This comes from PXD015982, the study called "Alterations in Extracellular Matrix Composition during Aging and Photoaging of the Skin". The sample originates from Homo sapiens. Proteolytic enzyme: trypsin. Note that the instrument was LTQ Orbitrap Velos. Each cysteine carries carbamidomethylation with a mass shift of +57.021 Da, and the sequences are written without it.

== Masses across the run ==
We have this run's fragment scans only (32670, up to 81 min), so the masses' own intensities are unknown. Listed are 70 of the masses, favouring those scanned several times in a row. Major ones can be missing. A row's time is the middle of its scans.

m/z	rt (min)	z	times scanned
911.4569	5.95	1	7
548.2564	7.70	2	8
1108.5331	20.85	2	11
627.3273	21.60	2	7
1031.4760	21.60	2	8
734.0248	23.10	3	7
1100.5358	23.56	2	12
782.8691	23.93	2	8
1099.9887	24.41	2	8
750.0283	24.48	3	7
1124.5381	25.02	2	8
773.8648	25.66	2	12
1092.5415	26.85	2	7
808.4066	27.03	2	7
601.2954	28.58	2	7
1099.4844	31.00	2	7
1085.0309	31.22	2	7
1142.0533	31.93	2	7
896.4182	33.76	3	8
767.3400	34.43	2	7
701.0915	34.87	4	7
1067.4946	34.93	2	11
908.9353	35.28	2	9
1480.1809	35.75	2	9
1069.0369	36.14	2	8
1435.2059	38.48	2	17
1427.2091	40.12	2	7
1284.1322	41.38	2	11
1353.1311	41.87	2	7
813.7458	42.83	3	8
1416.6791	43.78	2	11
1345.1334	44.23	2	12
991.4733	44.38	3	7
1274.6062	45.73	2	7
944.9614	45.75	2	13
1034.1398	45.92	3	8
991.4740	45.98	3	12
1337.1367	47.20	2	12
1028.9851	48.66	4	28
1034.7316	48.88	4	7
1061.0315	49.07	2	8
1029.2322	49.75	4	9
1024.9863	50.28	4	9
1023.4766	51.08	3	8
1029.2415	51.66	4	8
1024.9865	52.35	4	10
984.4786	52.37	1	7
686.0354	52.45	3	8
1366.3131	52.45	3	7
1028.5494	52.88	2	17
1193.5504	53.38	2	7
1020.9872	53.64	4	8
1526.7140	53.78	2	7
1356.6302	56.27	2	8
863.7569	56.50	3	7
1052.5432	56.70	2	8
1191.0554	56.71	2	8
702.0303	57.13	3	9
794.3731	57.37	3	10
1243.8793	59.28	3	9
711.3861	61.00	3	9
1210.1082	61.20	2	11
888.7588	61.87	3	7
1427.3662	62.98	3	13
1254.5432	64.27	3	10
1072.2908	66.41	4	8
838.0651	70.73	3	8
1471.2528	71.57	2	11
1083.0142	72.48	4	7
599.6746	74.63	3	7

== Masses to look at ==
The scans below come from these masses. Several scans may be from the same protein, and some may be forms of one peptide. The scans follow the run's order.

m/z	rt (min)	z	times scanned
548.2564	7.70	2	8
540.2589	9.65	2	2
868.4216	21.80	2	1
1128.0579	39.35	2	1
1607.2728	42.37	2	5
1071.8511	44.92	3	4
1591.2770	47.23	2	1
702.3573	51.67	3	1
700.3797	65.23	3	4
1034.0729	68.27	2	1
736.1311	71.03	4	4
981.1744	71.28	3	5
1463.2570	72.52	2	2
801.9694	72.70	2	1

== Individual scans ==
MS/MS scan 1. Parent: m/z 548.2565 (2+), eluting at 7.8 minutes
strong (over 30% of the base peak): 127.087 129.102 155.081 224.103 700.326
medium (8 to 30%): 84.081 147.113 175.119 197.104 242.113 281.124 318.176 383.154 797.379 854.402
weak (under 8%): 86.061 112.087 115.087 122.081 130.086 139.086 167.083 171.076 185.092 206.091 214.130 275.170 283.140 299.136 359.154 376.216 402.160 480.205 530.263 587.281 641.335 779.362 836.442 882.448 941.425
Top hit: GPSGPP(+15.99)GPDGNK (confidence 0.90)
Protein: Collagen alpha-2(I) chain (COL1A2, P08123)
Matched peaks: 84.081 (imm(K-NH3)), 127.087 (a2), 129.102 (y1-H2O), 130.086 (y1-NH3), 147.113 (y1), 155.081 (b2), 167.083 (internal PS-H2O), 171.076 (internal P(+15.99)G), 185.092 (internal PS), 224.103 (b3-H2O), 242.113 (b3), 281.124 (b4-H2O), 299.136 (b4), 318.176 (y3), 383.154 (internal P(+15.99)GPD), 480.205 (internal PP(+15.99)GPD), 530.263 (y5), 587.281 (y6), 700.326 (y7), 779.362 (y8-H2O), 797.379 (y8), 854.402 (y9), 941.425 (y10)

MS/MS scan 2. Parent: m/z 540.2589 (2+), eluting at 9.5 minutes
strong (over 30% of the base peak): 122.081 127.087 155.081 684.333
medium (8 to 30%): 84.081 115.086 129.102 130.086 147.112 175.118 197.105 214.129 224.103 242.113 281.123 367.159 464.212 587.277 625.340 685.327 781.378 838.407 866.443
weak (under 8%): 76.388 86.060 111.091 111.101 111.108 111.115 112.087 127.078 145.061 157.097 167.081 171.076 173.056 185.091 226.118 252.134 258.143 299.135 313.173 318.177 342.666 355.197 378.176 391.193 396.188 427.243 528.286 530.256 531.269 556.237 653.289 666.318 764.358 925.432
Compared with scan 1, this peptide measures about 16.00 Da lighter. The peaks in common include that scan's b2, b3, b4, y1, y3, y5 and y6. Shifted by that mass: scan 1's y7 to 684.333, y8 to 781.378, y9 to 838.407, y10 to 925.432.
Top hit: GPSGPPGPDGNK (confidence 0.99)
Protein: Collagen alpha-2(I) chain (COL1A2, P08123)
Matched peaks: 84.081 (imm(K-NH3)), 127.087 (a2), 129.102 (y1-H2O), 130.086 (y1-NH3), 145.061 (internal SG), 147.112 (y1), 155.081 (b2), 157.097 (internal PS-CO), 167.081 (internal PS-H2O), 173.056 (internal DG), 185.091 (internal PS), 224.103 (b3-H2O), 242.113 (b3), 252.134 (internal GPP), 281.123 (b4-H2O), 299.135 (b4), 318.177 (y3), 342.666 (y7(2+)), 367.159 (internal PGPD), 378.176 (b5-H2O), 391.193 (y8(2+)), 396.188 (b5), 464.212 (internal PPGPD), 530.256 (y5), 587.277 (y6), 666.318 (y7-H2O), 684.333 (y7), 764.358 (y8-NH3), 781.378 (y8), 838.407 (y9), 925.432 (y10)

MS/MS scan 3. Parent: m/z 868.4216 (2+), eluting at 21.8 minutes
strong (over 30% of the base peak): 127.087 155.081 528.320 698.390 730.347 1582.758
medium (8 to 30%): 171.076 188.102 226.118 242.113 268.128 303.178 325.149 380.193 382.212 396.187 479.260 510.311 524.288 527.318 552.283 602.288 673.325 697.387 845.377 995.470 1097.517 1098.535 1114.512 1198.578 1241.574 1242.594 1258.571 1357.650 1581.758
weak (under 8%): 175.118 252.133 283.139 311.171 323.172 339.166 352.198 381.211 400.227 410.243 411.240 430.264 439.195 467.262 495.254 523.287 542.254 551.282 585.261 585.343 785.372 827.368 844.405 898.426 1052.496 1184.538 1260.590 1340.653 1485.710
Top hit: GPP(+15.99)GAVGSPGVNGAP(+15.99)GEAGR (confidence 0.70)
Protein: Collagen alpha-2(I) chain (COL1A2, P08123), if the peptide is right
Matched peaks: 127.087 (a2), 155.081 (b2), 175.118 (y1), 242.113 (internal P(+15.99)GA), 268.128 (b3), 303.178 (y3), 325.149 (b4), 339.166 (internal PP(+15.99)GA), 396.187 (b5), 467.262 (a6), 495.254 (b6), 552.283 (b7), 585.261 (y6-NH3), 602.288 (y6), 673.325 (y7), 730.347 (y8), 827.368 (y9-NH3), 1241.574 (y14), 1340.653 (y15), 1581.758 (y18), 1582.758 (y18 isotope)

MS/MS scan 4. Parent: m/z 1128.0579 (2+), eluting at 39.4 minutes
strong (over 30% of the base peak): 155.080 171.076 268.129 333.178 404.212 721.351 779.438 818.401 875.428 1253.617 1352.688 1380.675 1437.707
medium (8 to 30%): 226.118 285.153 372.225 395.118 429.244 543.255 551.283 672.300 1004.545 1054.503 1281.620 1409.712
Top hit: GDQGPVGRTGEVGAVGPP(+15.99)GFAGEK (confidence 0.40)
Protein: Collagen alpha-2(I) chain (COL1A2, P08123), if the peptide is right
Matched peaks: 155.080 (internal GP), 171.076 (internal P(+15.99)G), 268.129 (internal GPP(+15.99)), 333.178 (y3), 404.212 (y4), 543.255 (internal PP(+15.99)GFAG), 551.283 (y5), 721.351 (y7), 818.401 (y8), 875.428 (y9), 1054.503 (b11), 1253.617 (a14), 1281.620 (b14), 1352.688 (a15), 1380.675 (b15), 1409.712 (a16), 1437.707 (b16)

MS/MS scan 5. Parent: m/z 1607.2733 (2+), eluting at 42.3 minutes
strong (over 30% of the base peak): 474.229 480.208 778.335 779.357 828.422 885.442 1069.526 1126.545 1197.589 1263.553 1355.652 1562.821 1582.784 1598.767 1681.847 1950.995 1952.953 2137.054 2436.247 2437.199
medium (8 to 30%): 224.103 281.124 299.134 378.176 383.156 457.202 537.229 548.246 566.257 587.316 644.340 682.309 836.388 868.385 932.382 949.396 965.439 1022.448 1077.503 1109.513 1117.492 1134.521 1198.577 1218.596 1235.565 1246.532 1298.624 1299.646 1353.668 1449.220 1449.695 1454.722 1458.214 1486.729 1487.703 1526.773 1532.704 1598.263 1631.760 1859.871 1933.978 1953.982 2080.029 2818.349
Relative to scan 1, the neutral mass is about 2118.03 Da heavier. Recurring here: scan 1's b4. Moved by the same mass: that scan's y3 to 2436.247 (y27 here), y7 to 2818.349 (y31 here).
Top hit: GPSGPP(+15.99)GPDGNKGEP(+15.99)GVVGAVGTAGPSGPSGLP(+15.99)GER (confidence 0.75)
Protein: Collagen alpha-2(I) chain (COL1A2, P08123), if the peptide is right
Matched peaks: 224.103 (b3-H2O), 281.124 (b4-H2O), 299.134 (b4), 378.176 (b5-H2O), 383.156 (internal P(+15.99)GPD), 457.202 (y4-NH3), 474.229 (y4), 480.208 (internal PP(+15.99)GPD), 537.229 (internal PP(+15.99)GPDG), 548.246 (b7-H2O), 566.257 (b7), 587.316 (y5), 644.340 (y6), 778.335 (b9), 828.422 (y8), 836.388 (b19-NH3(2+)), 885.442 (y9), 932.382 (b11-NH3), 949.396 (b11), 1069.526 (y11), 1077.503 (b12), 1109.513 (y12-NH3), 1117.492 (b13-NH3), 1126.545 (y12), 1134.521 (b13), 1197.589 (y13), 1218.596 (y27(2+)), 1235.565 (a14), 1246.532 (b14-NH3), 1263.553 (b14), 1298.624 (y14), 1355.652 (y15), 1449.220 (y32-H2O(2+)), 1449.695 (y32-NH3(2+)), 1454.722 (y16), 1458.214 (y32(2+)), 1486.729 (y33(2+)), 1532.704 (b17), 1582.784 (y18), 1598.263 (parent-H2O(2+)), 1598.767 (parent-NH3(2+)), 1631.760 (b18), 1681.847 (y19), 1933.978 (y22-NH3), 1950.995 (y22), 2080.029 (y23), 2137.054 (y24), 2436.247 (y27), 2818.349 (y31)

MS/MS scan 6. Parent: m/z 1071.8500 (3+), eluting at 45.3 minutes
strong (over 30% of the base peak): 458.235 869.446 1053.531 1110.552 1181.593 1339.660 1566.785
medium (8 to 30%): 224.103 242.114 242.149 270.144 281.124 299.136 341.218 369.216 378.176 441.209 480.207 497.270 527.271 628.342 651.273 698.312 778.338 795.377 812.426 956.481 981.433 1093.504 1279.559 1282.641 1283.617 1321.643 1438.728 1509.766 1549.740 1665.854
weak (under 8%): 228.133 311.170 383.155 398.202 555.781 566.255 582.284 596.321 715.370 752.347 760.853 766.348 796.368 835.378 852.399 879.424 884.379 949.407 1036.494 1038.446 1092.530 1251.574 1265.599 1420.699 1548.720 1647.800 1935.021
Top hit: no peptide assigned

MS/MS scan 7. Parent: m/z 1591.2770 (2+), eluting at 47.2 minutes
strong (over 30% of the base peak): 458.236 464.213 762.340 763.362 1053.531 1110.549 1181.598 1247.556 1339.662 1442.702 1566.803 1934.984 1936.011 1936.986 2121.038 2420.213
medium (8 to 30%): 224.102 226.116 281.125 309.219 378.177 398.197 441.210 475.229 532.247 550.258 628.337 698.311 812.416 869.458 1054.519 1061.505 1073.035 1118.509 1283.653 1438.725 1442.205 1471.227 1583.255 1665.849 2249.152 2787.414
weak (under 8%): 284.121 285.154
Compared with scan 2, this peptide measures about 2102.04 Da heavier. Moved by the same mass, divided by the ion's charge: that scan's y1 to 2249.152 (y25 here), y3 to 2420.213 (y27 here), y8(2+) to 1442.205 (y32(2+) here).
Top hit: GPSGPPGPDGNKGEP(+15.99)GVVGAVGTAGPSGPSGLPGER (confidence 0.70)
Protein: Collagen alpha-2(I) chain (COL1A2, P08123), if the peptide is right
Matched peaks: 224.102 (b3-H2O), 226.116 (internal AGP), 281.125 (b4-H2O), 284.121 (internal PGE), 285.154 (internal GAVG), 378.177 (b5-H2O), 441.210 (y4-NH3), 458.236 (y4), 464.213 (internal PPGPD), 475.229 (b6-H2O), 532.247 (b7-H2O), 550.258 (b7), 628.337 (y6), 762.340 (b9), 812.416 (y8), 869.458 (y9), 1053.531 (y11), 1061.505 (b12), 1110.549 (y12), 1118.509 (b13), 1181.598 (y13), 1247.556 (b14), 1339.662 (y15), 1438.725 (y16), 1442.205 (y32(2+)), 1442.702 (y32(2+) isotope), 1566.803 (y18), 1665.849 (y19), 1934.984 (y22), 2121.038 (y24), 2249.152 (y25), 2420.213 (y27)

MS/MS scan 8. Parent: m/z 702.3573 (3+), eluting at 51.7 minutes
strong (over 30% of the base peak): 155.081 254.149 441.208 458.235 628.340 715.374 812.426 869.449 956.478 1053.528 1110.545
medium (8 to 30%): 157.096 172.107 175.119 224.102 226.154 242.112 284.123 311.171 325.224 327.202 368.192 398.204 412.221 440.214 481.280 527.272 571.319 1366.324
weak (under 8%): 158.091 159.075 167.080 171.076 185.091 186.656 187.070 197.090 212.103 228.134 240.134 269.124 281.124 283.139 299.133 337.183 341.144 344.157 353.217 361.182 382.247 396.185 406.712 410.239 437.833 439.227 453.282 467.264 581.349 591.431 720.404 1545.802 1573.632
Top hit: GEPGVVGAVGTAGPSGPSGLPGER (confidence 0.99)
Protein: Collagen alpha-2(I) chain (COL1A2, P08123)
Matched peaks: 155.081 (internal PG), 157.096 (internal GV), 158.091 (y1-NH3), 159.075 (a2), 167.080 (internal PS-H2O), 175.119 (y1), 185.091 (internal PS), 187.070 (b2), 224.102 (internal GPS-H2O), 228.134 (internal VGA), 242.112 (internal GPS), 254.149 (internal PGV), 284.123 (b3), 299.133 (internal GPSG), 327.202 (internal VVGA), 341.144 (b4), 344.157 (y3-NH3), 353.217 (internal PGVV), 361.182 (y3), 398.204 (y8-NH3(2+)), 406.712 (y8(2+)), 410.239 (internal PGVVG), 412.221 (a5), 440.214 (b5), 441.208 (y4-NH3), 458.235 (y4), 527.272 (y11(2+)), 571.319 (y5), 628.340 (y6), 715.374 (y7), 812.426 (y8), 869.449 (y9), 956.478 (y10), 1053.528 (y11), 1110.545 (y12)

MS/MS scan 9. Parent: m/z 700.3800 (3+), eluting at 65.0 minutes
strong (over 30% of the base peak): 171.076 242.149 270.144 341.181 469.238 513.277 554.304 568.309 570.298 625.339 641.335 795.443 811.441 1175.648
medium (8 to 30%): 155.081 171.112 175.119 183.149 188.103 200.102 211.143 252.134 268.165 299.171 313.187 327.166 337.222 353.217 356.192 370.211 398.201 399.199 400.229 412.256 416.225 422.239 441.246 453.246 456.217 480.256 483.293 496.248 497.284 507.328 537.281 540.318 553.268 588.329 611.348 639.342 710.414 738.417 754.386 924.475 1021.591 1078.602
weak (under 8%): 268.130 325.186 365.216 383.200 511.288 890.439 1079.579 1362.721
Top hit: GLP(+15.99)GVAGAVGEPGPLGIAGPP(+15.99)GAR (confidence 0.70)
Protein: Collagen alpha-2(I) chain (COL1A2, P08123), if the peptide is right
Matched peaks: 155.081 (internal PG), 171.076 (internal P(+15.99)G), 171.112 (b2), 175.119 (y1), 183.149 (internal PL-CO), 200.102 (y4-NH3(2+)), 211.143 (internal PL), 242.149 (internal GIA), 252.134 (internal PGP), 268.130 (internal GPP(+15.99)), 268.165 (internal GPL), 270.144 (internal P(+15.99)GV), 299.171 (internal VAGA), 313.187 (a4), 325.186 (internal GPLG), 341.181 (b4), 365.216 (internal PGPL), 398.201 (internal P(+15.99)GVAG), 399.199 (y4-NH3), 416.225 (y4), 422.239 (b5-H2O), 469.238 (internal P(+15.99)GVAGA), 483.293 (a6), 496.248 (y5-NH3), 511.288 (b6), 513.277 (y5), 553.268 (y6-NH3), 568.309 (b7), 570.298 (y6), 588.329 (y13(2+)), 611.348 (a8), 639.342 (b8), 641.335 (y7), 710.414 (a9), 738.417 (b9), 795.443 (b10), 811.441 (y9), 924.475 (b11), 1078.602 (y12), 1175.648 (y13)

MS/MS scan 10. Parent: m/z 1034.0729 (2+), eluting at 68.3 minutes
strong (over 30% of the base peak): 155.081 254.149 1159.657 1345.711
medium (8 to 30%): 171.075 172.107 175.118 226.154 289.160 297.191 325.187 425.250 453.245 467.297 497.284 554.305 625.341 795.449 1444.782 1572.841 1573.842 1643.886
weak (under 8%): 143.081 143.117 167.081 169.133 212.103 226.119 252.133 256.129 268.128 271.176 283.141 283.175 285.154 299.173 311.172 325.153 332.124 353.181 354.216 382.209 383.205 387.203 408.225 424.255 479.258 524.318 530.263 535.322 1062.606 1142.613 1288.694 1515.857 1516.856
Top hit: GLPGVAGAVGEPGPLGIAGPPGAR (confidence 0.99)
Protein: Collagen alpha-2(I) chain (COL1A2, P08123)
Matched peaks: 143.117 (a2), 155.081 (internal PG), 175.118 (y1), 226.119 (internal AGP), 252.133 (internal PGP), 254.149 (internal PGV), 285.154 (internal GVAG), 297.191 (a4), 299.173 (internal VAGA), 325.187 (b4), 382.209 (internal PGVAG), 383.205 (y4-NH3), 424.255 (b5), 453.245 (internal PGVAGA), 497.284 (y5), 535.322 (internal PGPLGI), 554.305 (y6), 625.341 (y7), 795.449 (y9), 1062.606 (y12), 1142.613 (y13-NH3), 1159.657 (y13), 1288.694 (y14), 1345.711 (y15), 1444.782 (y16), 1515.857 (y17), 1516.856 (y17 isotope), 1572.841 (y18), 1573.842 (y18 isotope), 1643.886 (y19)

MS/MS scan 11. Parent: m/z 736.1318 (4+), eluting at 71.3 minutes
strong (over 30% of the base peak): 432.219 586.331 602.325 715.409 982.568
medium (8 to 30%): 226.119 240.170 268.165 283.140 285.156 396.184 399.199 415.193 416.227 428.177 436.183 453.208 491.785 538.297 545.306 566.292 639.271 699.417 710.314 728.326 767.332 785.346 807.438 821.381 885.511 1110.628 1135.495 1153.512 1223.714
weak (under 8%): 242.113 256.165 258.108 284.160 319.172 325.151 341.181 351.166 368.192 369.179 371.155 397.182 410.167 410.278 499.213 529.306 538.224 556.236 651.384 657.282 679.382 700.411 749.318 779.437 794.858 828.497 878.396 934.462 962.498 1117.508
Top hit: GPSGEAGTAGPP(+15.99)GTP(+15.99)GPQGLLGAPGILGLP(+15.99)GSR (confidence 0.65)
Protein: Collagen alpha-2(I) chain (COL1A2, P08123), if the peptide is right
Matched peaks: 226.119 (internal PQ), 242.113 (b3), 258.108 (internal GEA), 268.165 (internal PGI), 283.140 (internal GPQ), 284.160 (internal GLP(+15.99)), 319.172 (y3), 325.151 (internal GPP(+15.99)G), 341.181 (internal GLP(+15.99)G), 369.179 (internal PP(+15.99)GT), 371.155 (internal PSGE), 410.167 (b5-H2O), 415.193 (y4-NH3), 428.177 (b5), 432.219 (y4), 453.208 (internal P(+15.99)GPQG), 491.785 (y10(2+)), 499.213 (b6), 538.224 (b7-H2O), 545.306 (y5), 556.236 (b7), 566.292 (internal P(+15.99)GPQGL), 602.325 (y6), 639.271 (b8-H2O), 657.282 (b8), 710.314 (b9-H2O), 715.409 (y7), 728.326 (b9), 767.332 (b10-H2O), 785.346 (b10), 828.497 (y8), 885.511 (y9), 982.568 (y10), 1110.628 (y12), 1135.495 (b14-H2O), 1153.512 (b14), 1223.714 (y13)

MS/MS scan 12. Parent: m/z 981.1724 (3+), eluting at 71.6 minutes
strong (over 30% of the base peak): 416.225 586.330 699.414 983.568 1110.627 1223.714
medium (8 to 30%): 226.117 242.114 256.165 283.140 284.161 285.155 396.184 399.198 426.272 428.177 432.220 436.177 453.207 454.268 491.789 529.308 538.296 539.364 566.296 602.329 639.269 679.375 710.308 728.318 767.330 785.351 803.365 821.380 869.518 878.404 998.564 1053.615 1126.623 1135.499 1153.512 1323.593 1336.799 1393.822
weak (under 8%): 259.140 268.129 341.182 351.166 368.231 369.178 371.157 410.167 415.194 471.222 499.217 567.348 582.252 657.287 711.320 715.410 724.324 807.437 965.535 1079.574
Top hit: GPSGEAGTAGPP(+15.99)GTP(+15.99)GPQGLLGAP(+15.99)GILGLPGSR (confidence 0.70)
Protein: Collagen alpha-2(I) chain (COL1A2, P08123), if the peptide is right
Matched peaks: 226.117 (internal PQ), 242.114 (b3), 268.129 (internal GPP(+15.99)), 283.140 (internal GPQ), 284.161 (internal P(+15.99)GI), 285.155 (y6-NH3(2+)), 369.178 (internal PP(+15.99)GT), 371.157 (internal PSGE), 399.198 (y4-NH3), 410.167 (b5-H2O), 416.225 (y4), 428.177 (b5), 453.207 (internal P(+15.99)GPQG), 454.268 (internal P(+15.99)GILG), 471.222 (a6), 491.789 (y10(2+)), 499.217 (b6), 529.308 (y5), 566.296 (internal P(+15.99)GPQGL), 567.348 (internal P(+15.99)GILGL), 586.330 (y6), 639.269 (b8-H2O), 657.287 (b8), 699.414 (y7), 710.308 (b9-H2O), 728.318 (b9), 767.330 (b10-H2O), 785.351 (b10), 869.518 (y9), 965.535 (y10-NH3), 1053.615 (y11), 1110.627 (y12), 1135.499 (b14-H2O), 1153.512 (b14), 1223.714 (y13), 1323.593 (b16), 1336.799 (y14), 1393.822 (y15)

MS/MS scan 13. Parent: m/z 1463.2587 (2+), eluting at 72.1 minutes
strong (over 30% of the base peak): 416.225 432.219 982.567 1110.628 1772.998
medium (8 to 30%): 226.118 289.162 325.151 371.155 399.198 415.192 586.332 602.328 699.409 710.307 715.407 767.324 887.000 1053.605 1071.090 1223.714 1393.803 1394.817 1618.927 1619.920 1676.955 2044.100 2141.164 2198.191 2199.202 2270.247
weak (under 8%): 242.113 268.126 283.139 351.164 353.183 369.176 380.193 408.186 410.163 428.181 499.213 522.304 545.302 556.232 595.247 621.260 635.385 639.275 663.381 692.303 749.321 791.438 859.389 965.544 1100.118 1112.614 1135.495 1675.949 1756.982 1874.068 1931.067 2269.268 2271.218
Top hit: GPSGEAGTAGPP(+15.99)GTPGPQGLLGAPGILGLP(+15.99)GSR (confidence 0.70)
Protein: Collagen alpha-2(I) chain (COL1A2, P08123), if the peptide is right
Matched peaks: 226.118 (internal PQ), 242.113 (b3), 283.139 (internal GPQ), 325.151 (internal GPP(+15.99)G), 353.183 (internal TPGP), 369.176 (internal PP(+15.99)GT), 371.155 (internal PSGE), 380.193 (internal PGPQ), 410.163 (b5-H2O), 415.192 (y4-NH3), 428.181 (b5), 432.219 (y4), 499.213 (b6), 545.302 (y5), 556.232 (b7), 602.328 (y6), 639.275 (b8-H2O), 710.307 (b9-H2O), 715.407 (y7), 767.324 (b10-H2O), 887.000 (y19(2+)), 965.544 (y10-NH3), 982.567 (y10), 1053.605 (y11), 1071.090 (y23(2+)), 1110.628 (y12), 1135.495 (b14-H2O), 1223.714 (y13), 1393.803 (y15), 1394.817 (y15 isotope), 1618.927 (y17), 1619.920 (y17 isotope), 1675.949 (y18), 1772.998 (y19), 1874.068 (y20), 1931.067 (y21), 2044.100 (y22), 2141.164 (y23), 2198.191 (y24), 2199.202 (y24 isotope)

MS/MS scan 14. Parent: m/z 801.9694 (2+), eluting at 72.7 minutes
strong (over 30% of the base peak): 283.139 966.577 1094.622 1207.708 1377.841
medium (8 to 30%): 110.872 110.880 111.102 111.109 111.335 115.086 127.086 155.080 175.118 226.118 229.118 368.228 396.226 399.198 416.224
Top hit: PQGLLGAPGILGLPGSR (confidence 0.90)
Protein: Collagen alpha-2(I) chain (COL1A2, P08123)
Matched peaks: 127.086 (internal PG-CO), 155.080 (internal PG), 175.118 (y1), 226.118 (b2), 283.139 (b3), 368.228 (a4), 396.226 (b4), 399.198 (y4-NH3), 416.224 (y4), 966.577 (y10), 1094.622 (y12), 1207.708 (y13)

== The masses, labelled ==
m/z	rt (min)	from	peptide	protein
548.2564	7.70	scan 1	GPSGPP(+15.99)GPDGNK	COL1A2
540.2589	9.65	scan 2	GPSGPPGPDGNK	COL1A2
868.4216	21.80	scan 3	GPP(+15.99)GAVGSPGVNGAP(+15.99)GEAGR (uncertain)	COL1A2, if the peptide is right
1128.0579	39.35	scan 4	GDQGPVGRTGEVGAVGPP(+15.99)GFAGEK (only a guess)	COL1A2, if the peptide is right
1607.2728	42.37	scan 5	GPSGPP(+15.99)GPDGNKGEP(+15.99)GVVGAVGTAGPSGPSGLP(+15.99)GER (uncertain)	COL1A2, if the peptide is right
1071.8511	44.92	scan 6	no label	-
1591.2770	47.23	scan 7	GPSGPPGPDGNKGEP(+15.99)GVVGAVGTAGPSGPSGLPGER (uncertain)	COL1A2, if the peptide is right
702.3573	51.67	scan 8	GEPGVVGAVGTAGPSGPSGLPGER	COL1A2
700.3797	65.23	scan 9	GLP(+15.99)GVAGAVGEPGPLGIAGPP(+15.99)GAR (uncertain)	COL1A2, if the peptide is right
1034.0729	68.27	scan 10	GLPGVAGAVGEPGPLGIAGPPGAR	COL1A2
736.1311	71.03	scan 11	GPSGEAGTAGPP(+15.99)GTP(+15.99)GPQGLLGAPGILGLP(+15.99)GSR (uncertain)	COL1A2, if the peptide is right
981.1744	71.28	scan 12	GPSGEAGTAGPP(+15.99)GTP(+15.99)GPQGLLGAP(+15.99)GILGLPGSR (uncertain)	COL1A2, if the peptide is right
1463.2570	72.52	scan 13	GPSGEAGTAGPP(+15.99)GTPGPQGLLGAPGILGLP(+15.99)GSR (uncertain)	COL1A2, if the peptide is right
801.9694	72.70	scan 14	PQGLLGAPGILGLPGSR	COL1A2

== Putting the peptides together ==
- Scans 1, 2, 8, 10 and 14: 4 peptides of Collagen alpha-2(I) chain (COL1A2, P08123). These scans cover residues 610-645, 863-879 and 883-906 of its 1366 residues. Scans 3, 4, 5, 7, 9, 11, 12 and 13 may belong here too.